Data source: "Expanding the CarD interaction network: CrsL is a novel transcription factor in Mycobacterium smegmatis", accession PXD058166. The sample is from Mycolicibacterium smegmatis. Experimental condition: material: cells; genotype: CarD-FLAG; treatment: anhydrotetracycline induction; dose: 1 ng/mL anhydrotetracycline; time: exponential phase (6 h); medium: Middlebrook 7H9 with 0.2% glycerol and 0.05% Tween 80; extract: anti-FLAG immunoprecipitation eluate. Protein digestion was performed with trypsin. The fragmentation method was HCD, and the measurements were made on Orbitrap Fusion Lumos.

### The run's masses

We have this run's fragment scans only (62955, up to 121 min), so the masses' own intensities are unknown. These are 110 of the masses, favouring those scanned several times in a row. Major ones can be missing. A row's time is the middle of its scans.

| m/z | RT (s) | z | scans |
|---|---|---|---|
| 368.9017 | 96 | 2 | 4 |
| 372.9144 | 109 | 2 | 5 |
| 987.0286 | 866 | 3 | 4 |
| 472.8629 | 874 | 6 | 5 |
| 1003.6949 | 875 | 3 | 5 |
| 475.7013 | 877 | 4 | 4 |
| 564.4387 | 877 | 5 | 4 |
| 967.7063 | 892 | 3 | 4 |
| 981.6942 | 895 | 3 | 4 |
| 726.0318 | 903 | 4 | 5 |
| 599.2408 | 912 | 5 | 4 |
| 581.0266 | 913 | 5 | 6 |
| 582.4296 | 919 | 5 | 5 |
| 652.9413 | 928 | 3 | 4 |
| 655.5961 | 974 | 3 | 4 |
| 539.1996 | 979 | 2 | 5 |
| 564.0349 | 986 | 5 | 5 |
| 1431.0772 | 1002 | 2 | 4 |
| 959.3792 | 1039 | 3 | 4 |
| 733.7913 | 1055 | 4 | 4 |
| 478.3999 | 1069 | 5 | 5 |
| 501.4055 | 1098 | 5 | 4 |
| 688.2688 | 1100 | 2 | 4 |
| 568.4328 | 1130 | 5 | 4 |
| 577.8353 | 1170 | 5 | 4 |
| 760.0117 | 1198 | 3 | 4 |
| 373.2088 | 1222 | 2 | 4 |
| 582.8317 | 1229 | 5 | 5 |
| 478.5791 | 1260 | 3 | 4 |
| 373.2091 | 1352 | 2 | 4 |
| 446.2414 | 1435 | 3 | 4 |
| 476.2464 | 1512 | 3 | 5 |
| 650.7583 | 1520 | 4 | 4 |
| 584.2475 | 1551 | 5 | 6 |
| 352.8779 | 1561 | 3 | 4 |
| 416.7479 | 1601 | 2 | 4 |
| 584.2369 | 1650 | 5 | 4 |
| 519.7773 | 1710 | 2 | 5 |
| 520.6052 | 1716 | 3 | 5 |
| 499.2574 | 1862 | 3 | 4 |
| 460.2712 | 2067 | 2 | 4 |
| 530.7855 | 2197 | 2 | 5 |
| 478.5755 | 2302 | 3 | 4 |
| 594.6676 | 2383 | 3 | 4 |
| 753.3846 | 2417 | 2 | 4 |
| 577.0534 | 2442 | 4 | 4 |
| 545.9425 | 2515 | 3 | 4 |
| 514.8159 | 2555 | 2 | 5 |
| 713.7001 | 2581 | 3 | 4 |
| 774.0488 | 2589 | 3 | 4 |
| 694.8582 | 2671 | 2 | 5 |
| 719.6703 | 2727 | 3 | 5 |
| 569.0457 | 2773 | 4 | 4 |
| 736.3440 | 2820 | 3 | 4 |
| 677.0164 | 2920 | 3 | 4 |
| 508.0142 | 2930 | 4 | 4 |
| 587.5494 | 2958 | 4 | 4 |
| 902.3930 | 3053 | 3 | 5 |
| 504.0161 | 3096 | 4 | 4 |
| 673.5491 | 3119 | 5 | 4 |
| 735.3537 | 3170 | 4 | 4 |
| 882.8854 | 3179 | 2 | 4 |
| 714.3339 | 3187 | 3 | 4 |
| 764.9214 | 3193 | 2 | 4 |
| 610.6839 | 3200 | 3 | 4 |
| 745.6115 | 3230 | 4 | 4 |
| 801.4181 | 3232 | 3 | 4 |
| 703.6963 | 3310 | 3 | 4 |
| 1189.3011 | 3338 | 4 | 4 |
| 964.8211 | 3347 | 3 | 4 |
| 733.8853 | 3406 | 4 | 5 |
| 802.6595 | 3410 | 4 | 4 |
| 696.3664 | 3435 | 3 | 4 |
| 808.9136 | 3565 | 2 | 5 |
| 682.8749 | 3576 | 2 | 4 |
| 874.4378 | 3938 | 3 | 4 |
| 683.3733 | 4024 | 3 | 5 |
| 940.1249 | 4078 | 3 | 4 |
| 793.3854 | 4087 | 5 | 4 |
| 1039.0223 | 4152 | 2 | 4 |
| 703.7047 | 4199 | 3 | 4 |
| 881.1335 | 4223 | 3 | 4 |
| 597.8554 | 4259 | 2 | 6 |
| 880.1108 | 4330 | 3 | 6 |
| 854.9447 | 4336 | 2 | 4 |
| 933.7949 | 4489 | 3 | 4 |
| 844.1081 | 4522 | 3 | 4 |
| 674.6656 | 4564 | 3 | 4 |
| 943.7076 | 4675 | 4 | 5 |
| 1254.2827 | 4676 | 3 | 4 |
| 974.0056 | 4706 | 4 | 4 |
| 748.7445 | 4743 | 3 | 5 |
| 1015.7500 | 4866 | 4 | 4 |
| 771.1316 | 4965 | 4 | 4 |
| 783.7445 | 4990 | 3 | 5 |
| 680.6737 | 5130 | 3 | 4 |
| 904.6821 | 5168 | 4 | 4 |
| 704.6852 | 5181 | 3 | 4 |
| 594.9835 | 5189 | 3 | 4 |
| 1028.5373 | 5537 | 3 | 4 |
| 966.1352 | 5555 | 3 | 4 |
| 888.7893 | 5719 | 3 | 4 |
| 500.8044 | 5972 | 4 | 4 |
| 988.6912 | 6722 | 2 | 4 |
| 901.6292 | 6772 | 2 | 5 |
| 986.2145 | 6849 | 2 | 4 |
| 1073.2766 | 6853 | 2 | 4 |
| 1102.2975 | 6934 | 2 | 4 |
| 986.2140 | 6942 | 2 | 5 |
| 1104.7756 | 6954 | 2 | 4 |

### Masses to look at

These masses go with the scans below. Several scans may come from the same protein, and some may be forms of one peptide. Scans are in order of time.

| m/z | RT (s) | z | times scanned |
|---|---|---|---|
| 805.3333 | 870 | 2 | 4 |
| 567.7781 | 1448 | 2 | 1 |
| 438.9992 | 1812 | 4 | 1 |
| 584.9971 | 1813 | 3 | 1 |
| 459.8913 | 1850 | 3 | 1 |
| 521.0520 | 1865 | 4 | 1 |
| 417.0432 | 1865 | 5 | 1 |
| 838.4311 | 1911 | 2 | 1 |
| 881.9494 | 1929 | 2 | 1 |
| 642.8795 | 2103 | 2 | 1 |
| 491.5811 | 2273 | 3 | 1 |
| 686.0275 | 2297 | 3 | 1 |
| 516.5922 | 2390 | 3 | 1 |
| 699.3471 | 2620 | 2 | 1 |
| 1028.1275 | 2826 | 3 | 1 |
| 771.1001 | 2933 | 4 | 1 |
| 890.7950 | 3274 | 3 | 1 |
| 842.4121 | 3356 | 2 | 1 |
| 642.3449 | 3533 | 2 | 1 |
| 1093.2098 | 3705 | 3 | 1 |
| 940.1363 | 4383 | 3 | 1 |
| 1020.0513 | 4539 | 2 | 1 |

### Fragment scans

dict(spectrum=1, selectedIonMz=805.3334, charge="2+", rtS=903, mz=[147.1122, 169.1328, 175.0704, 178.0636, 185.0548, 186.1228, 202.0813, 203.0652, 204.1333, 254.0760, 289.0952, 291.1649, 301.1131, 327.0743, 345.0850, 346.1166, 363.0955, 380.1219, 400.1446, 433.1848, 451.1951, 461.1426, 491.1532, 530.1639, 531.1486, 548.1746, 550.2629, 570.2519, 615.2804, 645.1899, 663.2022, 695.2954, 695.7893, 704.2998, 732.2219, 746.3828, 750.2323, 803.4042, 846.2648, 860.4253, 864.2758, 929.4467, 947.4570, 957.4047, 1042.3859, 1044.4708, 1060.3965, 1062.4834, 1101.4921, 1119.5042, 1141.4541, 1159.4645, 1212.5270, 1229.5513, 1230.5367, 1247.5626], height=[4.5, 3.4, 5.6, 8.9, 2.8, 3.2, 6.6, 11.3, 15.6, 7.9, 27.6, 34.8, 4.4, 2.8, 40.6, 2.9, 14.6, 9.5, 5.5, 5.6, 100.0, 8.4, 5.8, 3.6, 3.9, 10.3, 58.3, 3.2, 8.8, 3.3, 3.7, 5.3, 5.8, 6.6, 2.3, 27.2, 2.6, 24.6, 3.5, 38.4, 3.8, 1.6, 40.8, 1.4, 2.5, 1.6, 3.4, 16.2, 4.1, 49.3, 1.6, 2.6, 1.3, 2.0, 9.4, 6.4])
Likeliest peptide: DSC[+57.0215]QGDSGGPVVC[+57.0215]SGK (99%)
From: Serine protease 1 (PRSS1, P00760, Bos taurus), a common contaminant
Annotation: 147.1122 y(1) | 204.1333 y(2) | 291.1649 y(3) | 451.1951 y(4) | 550.2629 y(5) | 746.3828 y(7) | 803.4042 y(8) | 860.4253 y(9) | 947.4570 y(10) | 1062.4834 y(11) | 1119.5042 y(12) | 1247.5626 y(13) | 704.2998 y(14)^2 | 203.0652 b(2) | 363.0955 b(3) | 491.1532 b(4) | 548.1746 b(5) | 663.2022 b(6) | 750.2323 b(7) | 864.2758 b(9) | 1060.3965 b(11) | 1159.4645 b(12) | 186.1228 y(2)-H2O | 433.1848 y(4)-H2O | 929.4467 y(10)-H2O | 1044.4708 y(11)-H2O | 1101.4921 y(12)-H2O | 1229.5513 y(13)-H2O | 1230.5367 y(13)-NH3 | 615.2804 y(13)-H2O^2 | 695.2954 y(14)-H2O^2 | 695.7893 y(14)-NH3^2 | 185.0548 b(2)-H2O | 345.0850 b(3)-H2O | 530.1639 b(5)-H2O | 531.1486 b(5)-NH3 | 645.1899 b(6)-H2O | 732.2219 b(7)-H2O | 846.2648 b(9)-H2O | 1042.3859 b(11)-H2O | 1141.4541 b(12)-H2O | 175.0704 a(2) | 202.0813 internal-SGG | 289.0952 internal-C[+57.0215]Q | 301.1131 internal-QGD | 346.1166 internal-C[+57.0215]QG | 461.1426 internal-C[+57.0215]QGD

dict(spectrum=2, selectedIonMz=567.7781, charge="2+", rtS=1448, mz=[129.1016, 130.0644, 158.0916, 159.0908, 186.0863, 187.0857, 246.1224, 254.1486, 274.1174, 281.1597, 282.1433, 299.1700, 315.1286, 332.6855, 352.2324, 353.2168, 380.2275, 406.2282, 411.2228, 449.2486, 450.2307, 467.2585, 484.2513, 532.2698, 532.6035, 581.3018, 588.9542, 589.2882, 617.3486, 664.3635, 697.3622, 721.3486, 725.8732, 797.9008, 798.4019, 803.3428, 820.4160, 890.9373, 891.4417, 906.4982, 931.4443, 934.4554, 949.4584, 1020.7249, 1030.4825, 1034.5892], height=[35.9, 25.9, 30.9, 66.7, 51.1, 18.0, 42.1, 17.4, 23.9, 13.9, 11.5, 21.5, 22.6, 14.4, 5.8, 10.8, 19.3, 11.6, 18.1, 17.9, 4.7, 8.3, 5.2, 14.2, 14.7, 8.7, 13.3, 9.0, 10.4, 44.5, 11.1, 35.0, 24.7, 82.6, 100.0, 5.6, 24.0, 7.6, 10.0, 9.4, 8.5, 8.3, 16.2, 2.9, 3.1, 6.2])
Likeliest peptide: no reliable match

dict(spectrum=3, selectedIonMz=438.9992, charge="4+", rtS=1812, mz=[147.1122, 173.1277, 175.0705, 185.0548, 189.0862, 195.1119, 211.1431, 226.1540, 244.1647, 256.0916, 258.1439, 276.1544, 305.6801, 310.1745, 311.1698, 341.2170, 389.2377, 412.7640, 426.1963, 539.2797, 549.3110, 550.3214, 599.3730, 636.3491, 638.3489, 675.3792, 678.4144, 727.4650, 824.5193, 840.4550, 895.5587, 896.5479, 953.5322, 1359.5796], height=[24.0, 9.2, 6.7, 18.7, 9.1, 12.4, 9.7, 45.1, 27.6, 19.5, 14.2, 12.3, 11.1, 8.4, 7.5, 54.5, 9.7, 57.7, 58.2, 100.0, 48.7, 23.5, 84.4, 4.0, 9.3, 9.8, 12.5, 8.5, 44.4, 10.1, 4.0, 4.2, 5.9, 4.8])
Likeliest peptide: EAKDLVDSAPKPLLEK (99%)
From: Large ribosomal subunit protein bL12 (rplL, I7G5C1)
Annotation: 147.1122 y(1) | 276.1544 y(2) | 389.2377 y(3) | 599.3730 y(5) | 727.4650 y(6) | 824.5193 y(7) | 412.7640 y(7)^2 | 895.5587 y(8) | 549.3110 y(10)^2 | 258.1439 y(2)-H2O | 311.1698 b(3)-H2O | 426.1963 b(4)-H2O | 539.2797 b(5)-H2O | 638.3489 b(6)-H2O | 211.1431 internal-PL | 226.1540 internal-PK | 678.4144 internal-PKPLLE

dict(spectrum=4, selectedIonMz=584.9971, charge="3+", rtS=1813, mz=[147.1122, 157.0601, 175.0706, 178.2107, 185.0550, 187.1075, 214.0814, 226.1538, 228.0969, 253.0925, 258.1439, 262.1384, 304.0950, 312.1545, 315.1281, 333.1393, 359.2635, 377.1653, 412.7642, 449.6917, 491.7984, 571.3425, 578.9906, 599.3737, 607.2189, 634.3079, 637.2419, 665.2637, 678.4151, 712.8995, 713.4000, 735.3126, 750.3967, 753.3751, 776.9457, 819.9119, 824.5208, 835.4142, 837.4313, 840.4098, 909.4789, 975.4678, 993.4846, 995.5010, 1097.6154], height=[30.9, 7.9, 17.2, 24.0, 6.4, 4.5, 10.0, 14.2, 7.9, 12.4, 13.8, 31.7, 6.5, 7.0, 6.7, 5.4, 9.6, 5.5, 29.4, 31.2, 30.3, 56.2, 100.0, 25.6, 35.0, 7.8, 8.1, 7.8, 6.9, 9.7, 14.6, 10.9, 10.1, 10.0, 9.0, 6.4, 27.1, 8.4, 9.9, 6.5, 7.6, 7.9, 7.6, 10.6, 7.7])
Same neutral mass as scan 3, in a different charge state and at about the same time. Recurring here: scan 3's y(1), y(5), y(7) and y(7)^2.
Likeliest peptide: EAKDLVDSAPKPLLEK (90%)
From: Large ribosomal subunit protein bL12 (rplL, I7G5C1)
Annotation: 147.1122 y(1) | 599.3737 y(5) | 824.5208 y(7) | 412.7642 y(7)^2 | 491.7984 y(9)^2 | 1097.6154 y(10) | 712.8995 y(13)^2 | 776.9457 y(14)^2 | 258.1439 y(2)-H2O | 312.1545 b(3)-NH3 | 753.3751 b(7)-H2O | 840.4098 b(8)-H2O | 578.9906 precursor-H2O^3 | 226.1538 internal-PK | 678.4151 internal-PKPLLE | 713.4000 y(13)^2 13C

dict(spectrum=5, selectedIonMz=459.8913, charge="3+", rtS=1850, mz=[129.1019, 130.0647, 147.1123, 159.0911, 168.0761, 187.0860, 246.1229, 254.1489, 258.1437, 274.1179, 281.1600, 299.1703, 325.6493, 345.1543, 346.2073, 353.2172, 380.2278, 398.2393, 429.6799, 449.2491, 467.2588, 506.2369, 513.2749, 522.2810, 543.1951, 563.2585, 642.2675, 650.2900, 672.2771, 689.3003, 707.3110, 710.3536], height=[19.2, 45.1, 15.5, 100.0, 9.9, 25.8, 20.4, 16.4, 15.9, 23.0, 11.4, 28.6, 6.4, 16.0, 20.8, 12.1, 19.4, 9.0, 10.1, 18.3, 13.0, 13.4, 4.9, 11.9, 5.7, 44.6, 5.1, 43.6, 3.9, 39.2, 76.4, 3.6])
Likeliest peptide: QGIVSWGSGC[+57.0215]AQK (99%)
From: Serine protease 1 (PRSS1, P00760, Bos taurus), a common contaminant
Annotation: 147.1123 y(1) | 346.2073 y(3) | 506.2369 y(4) | 563.2585 y(5) | 650.2900 y(6) | 325.6493 y(6)^2 | 707.3110 y(7) | 299.1703 b(3) | 398.2393 b(4) | 129.1019 y(1)-H2O | 258.1437 y(2)-NH3 | 689.3003 y(7)-H2O | 345.1543 y(7)-H2O^2 | 168.0761 b(2)-H2O | 281.1600 b(3)-H2O | 380.2278 b(4)-H2O | 467.2588 b(5)-H2O | 710.3536 b(7)-H2O | 246.1229 internal-SW-CO | 274.1179 internal-SW | 159.0911 W immonium

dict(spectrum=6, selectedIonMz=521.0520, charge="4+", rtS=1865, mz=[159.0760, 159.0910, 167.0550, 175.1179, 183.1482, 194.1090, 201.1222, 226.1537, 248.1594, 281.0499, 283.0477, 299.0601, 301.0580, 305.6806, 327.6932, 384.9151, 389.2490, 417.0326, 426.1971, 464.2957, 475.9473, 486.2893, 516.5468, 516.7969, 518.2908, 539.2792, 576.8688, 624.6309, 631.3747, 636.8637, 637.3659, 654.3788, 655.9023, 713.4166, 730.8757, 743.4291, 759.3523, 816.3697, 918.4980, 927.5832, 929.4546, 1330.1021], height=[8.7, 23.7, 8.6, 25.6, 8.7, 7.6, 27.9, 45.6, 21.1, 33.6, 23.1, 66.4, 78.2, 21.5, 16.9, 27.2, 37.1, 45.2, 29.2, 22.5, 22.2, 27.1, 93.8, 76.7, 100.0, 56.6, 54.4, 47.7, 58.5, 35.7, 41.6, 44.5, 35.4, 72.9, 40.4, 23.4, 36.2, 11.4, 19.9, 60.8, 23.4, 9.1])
Relative to scan 4, this peptide measures about 328.21 Da heavier. Moved by the same mass, divided by the ion's charge: that scan's y(5) to 927.5832 (y(8) here), y(7)^2 to 576.8688 (y(10)^2 here), y(9)^2 to 655.9023 (y(12)^2 here).
Likeliest peptide: EAKDLVDSAPKPLLEKVTK (90%)
From: Large ribosomal subunit protein bL12 (rplL, I7G5C1)
Annotation: 248.1594 y(2) | 927.5832 y(8) | 464.2957 y(8)^2 | 576.8688 y(10)^2 | 384.9151 y(10)^3 | 655.9023 y(12)^2 | 713.4166 y(13)^2 | 475.9473 y(13)^3 | 929.4546 b(9) | 426.1971 b(4)-H2O | 539.2792 b(5)-H2O | 516.5468 precursor-H2O^4 | 516.7969 precursor-NH3^4

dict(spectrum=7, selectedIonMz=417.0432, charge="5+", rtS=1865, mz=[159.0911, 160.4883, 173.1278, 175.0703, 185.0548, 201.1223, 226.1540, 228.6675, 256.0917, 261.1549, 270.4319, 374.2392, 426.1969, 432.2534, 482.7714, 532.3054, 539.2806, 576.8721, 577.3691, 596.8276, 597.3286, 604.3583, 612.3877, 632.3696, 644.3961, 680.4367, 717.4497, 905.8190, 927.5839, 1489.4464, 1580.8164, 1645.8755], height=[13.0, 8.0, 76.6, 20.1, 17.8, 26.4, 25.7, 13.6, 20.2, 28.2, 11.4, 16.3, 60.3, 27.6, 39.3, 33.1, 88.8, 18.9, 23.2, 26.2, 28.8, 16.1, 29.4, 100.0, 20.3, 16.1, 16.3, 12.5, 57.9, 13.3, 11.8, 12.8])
Against scan 3, this peptide measures about 328.21 Da heavier. Moved by the same mass, divided by the ion's charge: that scan's y(2) to 604.3583 (y(5) here), y(3) to 717.4497 (y(6) here), y(5) to 927.5839 (y(8) here), y(7)^2 to 576.8721 (y(10)^2 here).
Likeliest peptide: EAKDLVDSAPKPLLEKVTK (90%)
From: Large ribosomal subunit protein bL12 (rplL, I7G5C1)
Annotation: 604.3583 y(5) | 717.4497 y(6) | 927.5839 y(8) | 576.8721 y(10)^2 | 612.3877 y(11)^2 | 426.1969 b(4)-H2O | 539.2806 b(5)-H2O | 680.4367 internal-PLLEKV | 577.3691 y(10)^2 13C

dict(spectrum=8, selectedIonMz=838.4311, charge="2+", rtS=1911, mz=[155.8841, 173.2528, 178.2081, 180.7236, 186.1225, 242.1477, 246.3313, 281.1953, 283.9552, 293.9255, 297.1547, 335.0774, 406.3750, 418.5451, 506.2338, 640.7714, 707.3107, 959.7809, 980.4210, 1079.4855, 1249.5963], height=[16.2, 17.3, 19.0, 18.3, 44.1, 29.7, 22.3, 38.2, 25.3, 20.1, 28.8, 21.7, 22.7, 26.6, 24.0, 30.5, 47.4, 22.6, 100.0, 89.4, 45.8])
Likeliest peptide: GKLQGIVSWGSGC[+57.0215]AQK (90%)
From: Serine protease 1 (PRSS1, P00760, Bos taurus), a common contaminant
Annotation: 506.2338 y(4) | 707.3107 y(7) | 980.4210 y(9) | 1079.4855 y(10) | 1249.5963 y(12) | 186.1225 b(2) | 281.1953 b(3)-H2O | 242.1477 internal-LQ

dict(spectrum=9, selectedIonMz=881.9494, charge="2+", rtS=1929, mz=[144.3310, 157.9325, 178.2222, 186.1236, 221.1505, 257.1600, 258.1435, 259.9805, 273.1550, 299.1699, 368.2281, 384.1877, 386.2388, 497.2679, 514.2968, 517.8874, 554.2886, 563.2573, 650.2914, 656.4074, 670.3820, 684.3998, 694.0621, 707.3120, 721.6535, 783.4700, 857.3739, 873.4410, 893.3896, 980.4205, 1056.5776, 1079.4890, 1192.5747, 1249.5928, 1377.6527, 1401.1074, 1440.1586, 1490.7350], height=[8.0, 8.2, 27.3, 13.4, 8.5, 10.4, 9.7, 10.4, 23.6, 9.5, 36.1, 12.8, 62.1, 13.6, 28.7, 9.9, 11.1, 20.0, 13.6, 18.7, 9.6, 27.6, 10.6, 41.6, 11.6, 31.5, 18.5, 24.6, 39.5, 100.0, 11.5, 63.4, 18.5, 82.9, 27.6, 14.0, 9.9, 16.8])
Compared with scan 8, this peptide measures about 87.04 Da heavier. Shared peaks include scan 8's y(7), y(9), y(10) and y(12). Shifted by that mass: that scan's b(2) to 273.1550 (b(3) here).
Likeliest peptide: SGKLQGIVSWGSGC[+57.0215]AQK (99%)
From: Serine protease 1 (PRSS1, P00760, Bos taurus), a common contaminant
Annotation: 563.2573 y(5) | 650.2914 y(6) | 707.3120 y(7) | 893.3896 y(8) | 980.4205 y(9) | 1079.4890 y(10) | 1192.5747 y(11) | 1249.5928 y(12) | 1377.6527 y(13) | 1490.7350 y(14) | 273.1550 b(3) | 386.2388 b(4) | 514.2968 b(5) | 684.3998 b(7) | 783.4700 b(8) | 1056.5776 b(10) | 257.1600 y(2)-H2O | 258.1435 y(2)-NH3 | 368.2281 b(4)-H2O | 497.2679 b(5)-NH3 | 554.2886 b(6)-NH3 | 656.4074 a(7) | 186.1236 internal-GK | 299.1699 internal-LQG

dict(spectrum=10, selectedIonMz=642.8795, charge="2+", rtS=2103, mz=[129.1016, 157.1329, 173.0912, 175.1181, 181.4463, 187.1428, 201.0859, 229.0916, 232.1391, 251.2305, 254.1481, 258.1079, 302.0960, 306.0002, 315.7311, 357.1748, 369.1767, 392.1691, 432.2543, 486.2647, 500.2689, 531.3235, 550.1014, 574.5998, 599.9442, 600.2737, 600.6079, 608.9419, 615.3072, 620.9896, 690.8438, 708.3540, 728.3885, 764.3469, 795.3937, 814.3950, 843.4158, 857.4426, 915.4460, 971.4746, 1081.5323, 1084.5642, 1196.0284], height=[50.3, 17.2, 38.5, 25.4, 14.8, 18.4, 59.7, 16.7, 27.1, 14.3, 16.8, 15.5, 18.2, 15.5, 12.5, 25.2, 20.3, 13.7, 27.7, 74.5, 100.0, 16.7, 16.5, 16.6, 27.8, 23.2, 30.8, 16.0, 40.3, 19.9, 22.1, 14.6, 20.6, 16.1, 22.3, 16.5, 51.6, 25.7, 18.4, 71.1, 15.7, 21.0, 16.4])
Likeliest peptide: unknown

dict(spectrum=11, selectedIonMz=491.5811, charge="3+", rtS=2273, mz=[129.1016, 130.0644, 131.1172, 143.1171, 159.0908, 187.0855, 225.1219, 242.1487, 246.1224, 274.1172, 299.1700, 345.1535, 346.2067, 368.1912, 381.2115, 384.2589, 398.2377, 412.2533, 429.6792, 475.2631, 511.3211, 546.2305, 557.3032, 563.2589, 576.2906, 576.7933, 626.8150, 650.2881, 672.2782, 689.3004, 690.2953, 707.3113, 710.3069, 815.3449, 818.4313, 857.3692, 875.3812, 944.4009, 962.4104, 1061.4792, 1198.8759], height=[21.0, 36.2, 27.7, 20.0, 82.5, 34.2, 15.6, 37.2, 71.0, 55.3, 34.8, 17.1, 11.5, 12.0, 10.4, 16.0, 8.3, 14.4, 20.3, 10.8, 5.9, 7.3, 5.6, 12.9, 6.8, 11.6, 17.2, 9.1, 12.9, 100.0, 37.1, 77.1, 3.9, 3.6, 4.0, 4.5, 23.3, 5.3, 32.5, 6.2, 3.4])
Likeliest peptide: not identified

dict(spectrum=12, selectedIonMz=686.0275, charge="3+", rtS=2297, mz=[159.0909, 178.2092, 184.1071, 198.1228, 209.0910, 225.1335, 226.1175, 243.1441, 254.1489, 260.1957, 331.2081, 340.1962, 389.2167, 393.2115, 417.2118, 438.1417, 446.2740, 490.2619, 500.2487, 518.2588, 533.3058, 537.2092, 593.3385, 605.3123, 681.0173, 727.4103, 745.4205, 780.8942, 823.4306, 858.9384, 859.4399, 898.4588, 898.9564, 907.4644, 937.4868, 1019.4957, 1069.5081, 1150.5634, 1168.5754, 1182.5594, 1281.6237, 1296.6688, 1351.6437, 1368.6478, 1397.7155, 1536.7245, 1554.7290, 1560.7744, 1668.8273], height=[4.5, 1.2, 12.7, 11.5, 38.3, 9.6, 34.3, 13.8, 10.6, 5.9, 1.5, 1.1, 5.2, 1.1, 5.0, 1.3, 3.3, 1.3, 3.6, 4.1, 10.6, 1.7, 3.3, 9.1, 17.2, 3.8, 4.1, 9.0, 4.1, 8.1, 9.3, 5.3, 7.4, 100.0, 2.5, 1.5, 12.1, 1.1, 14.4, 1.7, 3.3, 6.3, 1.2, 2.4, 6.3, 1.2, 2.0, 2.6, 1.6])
Likeliest peptide: NKPGVYTKVC[+57.0215]NYVSWIK (99%)
From: Serine protease 1 (PRSS1, P00760, Bos taurus), a common contaminant
Annotation: 260.1957 y(2) | 446.2740 y(3) | 533.3058 y(4) | 1069.5081 y(8) | 1168.5754 y(9) | 1296.6688 y(10) | 1397.7155 y(11) | 1560.7744 y(12) | 780.8942 y(12)^2 | 858.9384 y(14)^2 | 907.4644 y(15)^2 | 605.3123 y(15)^3 | 243.1441 b(2) | 340.1962 b(3) | 389.2167 y(6)-H2O^2 | 1150.5634 y(9)-H2O | 898.4588 y(15)-H2O^2 | 225.1335 b(2)-H2O | 226.1175 b(2)-NH3 | 254.1489 internal-PGV | 393.2115 internal-YTK | 417.2118 internal-PGVY | 438.1417 internal-C[+57.0215]NY | 518.2588 internal-PGVYT | 537.2092 internal-VC[+57.0215]NY | 159.0909 W immonium | 859.4399 y(14)^2 13C | 898.9564 y(15)-H2O^2 13C

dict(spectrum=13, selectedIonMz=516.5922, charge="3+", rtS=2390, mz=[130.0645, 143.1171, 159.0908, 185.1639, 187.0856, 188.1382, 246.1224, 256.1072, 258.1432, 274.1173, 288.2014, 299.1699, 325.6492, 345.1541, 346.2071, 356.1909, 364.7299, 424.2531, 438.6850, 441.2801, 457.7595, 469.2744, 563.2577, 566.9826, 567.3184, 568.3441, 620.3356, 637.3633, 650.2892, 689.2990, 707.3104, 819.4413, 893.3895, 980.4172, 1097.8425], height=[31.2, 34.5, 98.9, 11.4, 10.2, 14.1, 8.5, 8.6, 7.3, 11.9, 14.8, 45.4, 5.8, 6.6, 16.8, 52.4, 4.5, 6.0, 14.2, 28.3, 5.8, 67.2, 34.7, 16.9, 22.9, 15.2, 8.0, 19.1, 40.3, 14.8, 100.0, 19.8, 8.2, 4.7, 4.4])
Against scan 5, the neutral mass is about 170.10 Da heavier. Shared peaks include scan 5's y(3), y(5), y(6), y(6)^2 and y(7). Shifted by that mass: scan 5's b(3) to 469.2744 (b(4) here), b(4) to 568.3441 (b(5) here).
Likeliest peptide: [+57.0215]-LQGIVSWGSGC[+57.0215]AQK (75%); anything else (25%)
From: Serine protease 1 (PRSS1, P00760, Bos taurus), a common contaminant, if the peptide is right
Annotation: 346.2071 y(3) | 563.2577 y(5) | 650.2892 y(6) | 325.6492 y(6)^2 | 707.3104 y(7) | 893.3895 y(8) | 980.4172 y(9) | 299.1699 b(2) | 356.1909 b(3) | 469.2744 b(4) | 568.3441 b(5) | 258.1432 y(2)-NH3 | 689.2990 y(7)-H2O | 345.1541 y(7)-H2O^2 | 438.6850 y(8)-NH3^2 | 637.3633 b(6)-H2O | 143.1171 a(1) | 441.2801 a(4) | 246.1224 internal-SW-CO | 256.1072 internal-SW-H2O | 274.1173 internal-SW | 159.0908 W immonium

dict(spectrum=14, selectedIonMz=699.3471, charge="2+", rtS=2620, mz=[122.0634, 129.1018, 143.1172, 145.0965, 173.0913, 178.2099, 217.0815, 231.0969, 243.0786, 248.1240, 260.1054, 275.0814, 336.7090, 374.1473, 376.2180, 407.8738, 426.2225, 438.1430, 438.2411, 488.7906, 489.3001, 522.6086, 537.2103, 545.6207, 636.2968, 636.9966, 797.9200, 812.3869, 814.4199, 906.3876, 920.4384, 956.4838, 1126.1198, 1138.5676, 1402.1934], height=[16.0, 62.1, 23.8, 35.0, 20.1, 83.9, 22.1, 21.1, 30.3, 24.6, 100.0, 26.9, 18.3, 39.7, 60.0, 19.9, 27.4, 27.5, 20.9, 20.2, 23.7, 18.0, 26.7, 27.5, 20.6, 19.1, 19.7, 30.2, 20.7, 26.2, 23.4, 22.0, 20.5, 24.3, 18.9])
Likeliest peptide: VC[+57.0215]NYVSWIKQT (99%)
From: Serine protease 1 (PRSS1, P00760, Bos taurus), a common contaminant
Annotation: 248.1240 y(2) | 376.2180 y(3) | 489.3001 y(4) | 260.1054 b(2) | 374.1473 b(3) | 537.2103 b(4) | 231.0969 y(2)-NH3 | 438.1430 internal-C[+57.0215]NY

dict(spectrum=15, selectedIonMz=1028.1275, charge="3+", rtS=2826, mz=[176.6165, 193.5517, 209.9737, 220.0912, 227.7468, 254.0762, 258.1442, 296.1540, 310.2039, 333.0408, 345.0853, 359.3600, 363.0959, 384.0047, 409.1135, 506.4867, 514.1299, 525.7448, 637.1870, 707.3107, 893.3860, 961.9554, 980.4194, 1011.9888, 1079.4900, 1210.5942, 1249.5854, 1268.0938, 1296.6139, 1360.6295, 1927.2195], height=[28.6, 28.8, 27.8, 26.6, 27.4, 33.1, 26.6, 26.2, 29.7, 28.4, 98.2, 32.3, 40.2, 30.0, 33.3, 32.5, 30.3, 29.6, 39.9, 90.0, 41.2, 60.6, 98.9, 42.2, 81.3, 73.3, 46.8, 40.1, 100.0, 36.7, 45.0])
Relative to scan 9, this peptide measures about 1319.48 Da heavier. Shared peaks include scan 9's y(7), y(8), y(9), y(10) and y(12).
Likeliest peptide: DSC[+57.0215]QGDSGGPVVC[+57.0215]SGKLQ[+0.9840]GIVSWGSGC[+57.0215]AQK (65%); anything else (35%)
From: Serine protease 1 (PRSS1, P00760, Bos taurus), a common contaminant, if the peptide is right
Annotation: 707.3107 y(7) | 893.3860 y(8) | 980.4194 y(9) | 1079.4900 y(10) | 1249.5854 y(12) | 1011.9888 y(19)^2 | 1210.5942 y(24)^2 | 1268.0938 y(25)^2 | 1296.6139 y(26)^2 | 1360.6295 y(27)^2 | 363.0959 b(3) | 258.1442 y(2)-NH3 | 345.0853 b(3)-H2O

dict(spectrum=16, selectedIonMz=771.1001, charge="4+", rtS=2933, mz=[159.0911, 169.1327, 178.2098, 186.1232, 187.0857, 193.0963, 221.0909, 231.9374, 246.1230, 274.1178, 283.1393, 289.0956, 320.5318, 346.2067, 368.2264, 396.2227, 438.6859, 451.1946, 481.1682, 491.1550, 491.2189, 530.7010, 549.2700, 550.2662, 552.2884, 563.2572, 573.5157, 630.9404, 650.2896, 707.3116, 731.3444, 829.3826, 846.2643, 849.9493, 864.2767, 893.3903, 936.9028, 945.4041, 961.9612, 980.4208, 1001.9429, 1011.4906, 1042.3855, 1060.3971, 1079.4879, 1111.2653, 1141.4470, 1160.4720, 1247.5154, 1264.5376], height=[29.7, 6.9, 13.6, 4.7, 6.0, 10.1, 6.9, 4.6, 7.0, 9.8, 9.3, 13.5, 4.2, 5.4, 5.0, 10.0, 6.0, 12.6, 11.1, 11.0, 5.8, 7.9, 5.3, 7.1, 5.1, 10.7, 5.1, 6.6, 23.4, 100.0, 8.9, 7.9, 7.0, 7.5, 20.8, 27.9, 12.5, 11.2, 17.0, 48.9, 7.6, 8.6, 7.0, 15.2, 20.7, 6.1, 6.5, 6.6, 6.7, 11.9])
Relative to scan 9, this peptide measures about 1318.49 Da heavier. Recurring here: scan 9's y(5), y(6), y(7), y(8), y(9) and y(10).
Likeliest peptide: DSC[+57.0215]QGDSGGPVVC[+57.0215]SGKLQGIVSWGSGC[+57.0215]AQK (90%)
From: Serine protease 1 (PRSS1, P00760, Bos taurus), a common contaminant
Annotation: 346.2067 y(3) | 563.2572 y(5) | 650.2896 y(6) | 707.3116 y(7) | 893.3903 y(8) | 980.4208 y(9) | 1079.4879 y(10) | 961.9612 y(18)^2 | 1011.4906 y(19)^2 | 491.1550 b(4) | 864.2767 b(9) | 1060.3971 b(11) | 945.4041 b(19)^2 | 1001.9429 b(20)^2 | 438.6859 y(8)-NH3^2 | 846.2643 b(9)-H2O | 1042.3855 b(11)-H2O | 1141.4470 b(12)-H2O | 186.1232 internal-GK | 246.1230 internal-SW-CO | 274.1178 internal-SW | 289.0956 internal-C[+57.0215]Q | 159.0911 W immonium

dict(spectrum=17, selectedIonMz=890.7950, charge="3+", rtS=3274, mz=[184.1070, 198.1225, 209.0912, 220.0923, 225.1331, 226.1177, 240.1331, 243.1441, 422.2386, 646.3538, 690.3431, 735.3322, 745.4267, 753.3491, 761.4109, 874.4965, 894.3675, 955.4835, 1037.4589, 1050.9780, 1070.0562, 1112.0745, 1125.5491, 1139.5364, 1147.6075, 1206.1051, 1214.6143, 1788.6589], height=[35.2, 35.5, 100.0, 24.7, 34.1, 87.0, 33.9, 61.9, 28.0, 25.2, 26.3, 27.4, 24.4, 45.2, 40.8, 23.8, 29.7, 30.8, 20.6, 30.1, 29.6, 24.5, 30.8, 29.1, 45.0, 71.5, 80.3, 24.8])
Relative to scan 12, this peptide measures about 614.30 Da heavier. Shared peaks include scan 12's b(2). Shifted by that mass, divided by the ion's charge: that scan's y(2) to 874.4965 (y(8) here), y(15)^2 to 1214.6143 (y(21)^2 here).
Likeliest peptide: NKPGVYTKVC[+57.0215]NYVSWIKQTIASN (60%); anything else (40%)
From: Serine protease 1 (PRSS1, P00760, Bos taurus), a common contaminant, if the peptide is right
Annotation: 220.0923 y(2) | 761.4109 y(7) | 874.4965 y(8) | 1214.6143 y(21)^2 | 243.1441 b(2) | 955.4835 b(16)^2 | 1206.1051 y(21)-NH3^2 | 225.1331 b(2)-H2O | 226.1177 b(2)-NH3 | 240.1331 b(5)-NH3^2 | 646.3538 internal-PGVYTK

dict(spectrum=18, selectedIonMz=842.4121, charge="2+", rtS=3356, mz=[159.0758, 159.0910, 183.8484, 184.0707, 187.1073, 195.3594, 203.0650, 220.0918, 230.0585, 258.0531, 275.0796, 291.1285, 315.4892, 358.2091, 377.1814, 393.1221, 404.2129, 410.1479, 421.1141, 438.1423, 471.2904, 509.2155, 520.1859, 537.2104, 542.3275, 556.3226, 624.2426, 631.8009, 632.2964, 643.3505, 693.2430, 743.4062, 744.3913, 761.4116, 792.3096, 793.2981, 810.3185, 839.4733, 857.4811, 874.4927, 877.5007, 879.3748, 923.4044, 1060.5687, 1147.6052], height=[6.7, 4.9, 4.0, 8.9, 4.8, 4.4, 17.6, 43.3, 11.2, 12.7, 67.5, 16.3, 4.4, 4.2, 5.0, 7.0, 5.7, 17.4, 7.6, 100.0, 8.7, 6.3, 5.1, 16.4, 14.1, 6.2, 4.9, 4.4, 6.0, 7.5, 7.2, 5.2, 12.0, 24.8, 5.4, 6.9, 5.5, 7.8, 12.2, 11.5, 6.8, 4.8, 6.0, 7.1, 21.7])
Likeliest peptide: C[+57.0215]NYVSWIKQTIASN (99%)
From: Serine protease 1 (PRSS1, P00760, Bos taurus), a common contaminant
Annotation: 220.0918 y(2) | 291.1285 y(3) | 404.2129 y(4) | 761.4116 y(7) | 874.4927 y(8) | 1060.5687 y(9) | 1147.6052 y(10) | 275.0796 b(2) | 438.1423 b(3) | 537.2104 b(4) | 624.2426 b(5) | 810.3185 b(6) | 923.4044 b(7) | 203.0650 y(2)-NH3 | 743.4062 y(7)-H2O | 744.3913 y(7)-NH3 | 258.0531 b(2)-NH3 | 421.1141 b(3)-NH3 | 520.1859 b(4)-NH3 | 792.3096 b(6)-H2O | 793.2981 b(6)-NH3 | 631.8009 b(10)-H2O^2 | 632.2964 b(10)-NH3^2 | 410.1479 a(3) | 509.2155 a(4) | 159.0758 internal-AS | 187.1073 internal-VS | 358.2091 internal-KQT | 377.1814 internal-NYV | 471.2904 internal-IKQT | 556.3226 internal-WIKQ | 159.0910 W immonium

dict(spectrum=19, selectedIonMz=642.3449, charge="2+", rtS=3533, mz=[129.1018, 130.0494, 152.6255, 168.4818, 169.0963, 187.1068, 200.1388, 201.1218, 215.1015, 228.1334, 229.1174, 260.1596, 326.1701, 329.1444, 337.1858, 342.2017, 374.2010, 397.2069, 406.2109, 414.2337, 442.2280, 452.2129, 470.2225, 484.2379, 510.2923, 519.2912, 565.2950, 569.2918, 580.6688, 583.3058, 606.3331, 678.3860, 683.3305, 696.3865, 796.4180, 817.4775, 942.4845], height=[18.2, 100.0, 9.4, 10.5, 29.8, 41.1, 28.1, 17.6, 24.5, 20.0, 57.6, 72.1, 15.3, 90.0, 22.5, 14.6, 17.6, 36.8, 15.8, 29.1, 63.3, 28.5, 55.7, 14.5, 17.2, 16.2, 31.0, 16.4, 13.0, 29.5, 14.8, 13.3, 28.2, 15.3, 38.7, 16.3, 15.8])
Likeliest peptide: IDLPASVDVNIQ (99%)
From: Small ribosomal subunit protein uS10 (rpsJ, A0QSD0)
Annotation: 260.1596 y(2) | 374.2010 y(3) | 942.4845 y(9) | 229.1174 b(2) | 342.2017 b(3) | 510.2923 b(5) | 696.3865 b(7) | 130.0494 y(1)-NH3 | 678.3860 b(7)-H2O | 201.1218 a(2) | 326.1701 internal-DLP | 329.1444 internal-DVN | 397.2069 internal-DLPA | 442.2280 internal-DVNI | 470.2225 internal-PASVD | 569.2918 internal-PASVDV

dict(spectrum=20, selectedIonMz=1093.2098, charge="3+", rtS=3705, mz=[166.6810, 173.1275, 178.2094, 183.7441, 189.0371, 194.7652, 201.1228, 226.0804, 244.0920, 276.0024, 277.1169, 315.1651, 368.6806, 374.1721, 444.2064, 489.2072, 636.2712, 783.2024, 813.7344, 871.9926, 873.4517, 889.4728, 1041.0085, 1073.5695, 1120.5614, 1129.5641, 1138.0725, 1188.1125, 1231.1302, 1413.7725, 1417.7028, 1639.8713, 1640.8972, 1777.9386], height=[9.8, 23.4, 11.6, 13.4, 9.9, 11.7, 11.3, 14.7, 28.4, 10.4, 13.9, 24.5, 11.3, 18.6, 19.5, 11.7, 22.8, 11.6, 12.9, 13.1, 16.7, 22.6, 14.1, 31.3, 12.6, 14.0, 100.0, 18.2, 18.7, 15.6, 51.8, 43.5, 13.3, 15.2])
Likeliest peptide: unassigned

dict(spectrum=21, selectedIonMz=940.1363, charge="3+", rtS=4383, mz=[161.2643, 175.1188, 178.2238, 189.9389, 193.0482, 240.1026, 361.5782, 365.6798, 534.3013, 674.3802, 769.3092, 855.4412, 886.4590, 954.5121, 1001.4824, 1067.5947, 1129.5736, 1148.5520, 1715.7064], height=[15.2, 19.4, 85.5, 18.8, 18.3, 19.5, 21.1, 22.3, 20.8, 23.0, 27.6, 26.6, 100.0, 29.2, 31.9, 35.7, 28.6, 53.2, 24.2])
Likeliest peptide: IPLDIDTSLVSDGTATAFDPDSLVAER (90%)
From: Conserved membrane protein (MSMEI_0310, I7G1K3)
Annotation: 175.1188 y(1) | 674.3802 y(6) | 886.4590 y(8) | 1001.4824 y(9) | 1148.5520 y(10) | 855.4412 b(8) | 1067.5947 b(10)

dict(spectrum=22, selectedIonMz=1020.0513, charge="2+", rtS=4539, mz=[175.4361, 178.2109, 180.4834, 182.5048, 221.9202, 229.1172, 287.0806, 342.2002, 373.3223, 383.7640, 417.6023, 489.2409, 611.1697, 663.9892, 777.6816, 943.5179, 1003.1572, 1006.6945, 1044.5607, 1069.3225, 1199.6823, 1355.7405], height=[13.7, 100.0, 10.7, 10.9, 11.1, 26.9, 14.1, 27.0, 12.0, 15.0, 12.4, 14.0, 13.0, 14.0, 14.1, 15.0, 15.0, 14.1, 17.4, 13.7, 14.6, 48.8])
Likeliest peptide: unidentified

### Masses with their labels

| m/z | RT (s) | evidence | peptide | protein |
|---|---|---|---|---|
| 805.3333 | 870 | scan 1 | DSC[+57.0215]QGDSGGPVVC[+57.0215]SGK | PRSS1 of Bos taurus, a contaminant |
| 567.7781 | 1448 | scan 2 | not assigned | - |
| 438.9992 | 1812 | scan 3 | EAKDLVDSAPKPLLEK | rplL |
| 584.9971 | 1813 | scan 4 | EAKDLVDSAPKPLLEK | rplL |
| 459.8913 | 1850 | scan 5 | QGIVSWGSGC[+57.0215]AQK | PRSS1 of Bos taurus, a contaminant |
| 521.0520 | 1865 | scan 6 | EAKDLVDSAPKPLLEKVTK | rplL |
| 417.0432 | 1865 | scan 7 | EAKDLVDSAPKPLLEKVTK | rplL |
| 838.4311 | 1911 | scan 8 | GKLQGIVSWGSGC[+57.0215]AQK | PRSS1 of Bos taurus, a contaminant |
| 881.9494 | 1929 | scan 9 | SGKLQGIVSWGSGC[+57.0215]AQK | PRSS1 of Bos taurus, a contaminant |
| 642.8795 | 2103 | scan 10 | not assigned | - |
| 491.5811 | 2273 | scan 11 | not assigned | - |
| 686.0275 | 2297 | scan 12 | NKPGVYTKVC[+57.0215]NYVSWIK | PRSS1 of Bos taurus, a contaminant |
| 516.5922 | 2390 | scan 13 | [+57.0215]-LQGIVSWGSGC[+57.0215]AQK (uncertain) | PRSS1 of Bos taurus, a contaminant, if the peptide is right |
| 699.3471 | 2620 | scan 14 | VC[+57.0215]NYVSWIKQT | PRSS1 of Bos taurus, a contaminant |
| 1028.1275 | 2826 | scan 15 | DSC[+57.0215]QGDSGGPVVC[+57.0215]SGKLQ[+0.9840]GIVSWGSGC[+57.0215]AQK (uncertain) | PRSS1 of Bos taurus, a contaminant, if the peptide is right |
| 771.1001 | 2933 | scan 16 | DSC[+57.0215]QGDSGGPVVC[+57.0215]SGKLQGIVSWGSGC[+57.0215]AQK | PRSS1 of Bos taurus, a contaminant |
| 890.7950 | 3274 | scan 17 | NKPGVYTKVC[+57.0215]NYVSWIKQTIASN (uncertain) | PRSS1 of Bos taurus, a contaminant, if the peptide is right |
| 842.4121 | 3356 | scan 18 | C[+57.0215]NYVSWIKQTIASN | PRSS1 of Bos taurus, a contaminant |
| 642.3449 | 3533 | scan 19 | IDLPASVDVNIQ | rpsJ |
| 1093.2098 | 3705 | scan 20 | not assigned | - |
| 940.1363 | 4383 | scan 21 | IPLDIDTSLVSDGTATAFDPDSLVAER | Conserved membrane protein (I7G1K3) |
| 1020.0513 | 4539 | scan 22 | not assigned | - |

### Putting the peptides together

- Scans 1, 5, 8, 9, 12, 14, 16 and 18: 8 peptides of Serine protease 1 (PRSS1, P00760, Bos taurus), a common contaminant. These scans cover residues 194-246 of its 246 residues. Scans 13, 15 and 17 may belong here too.
- Scans 3, 4, 6 and 7: 2 peptides of Large ribosomal subunit protein bL12 (rplL, I7G5C1). These scans cover residues 92-110 of its 130 residues.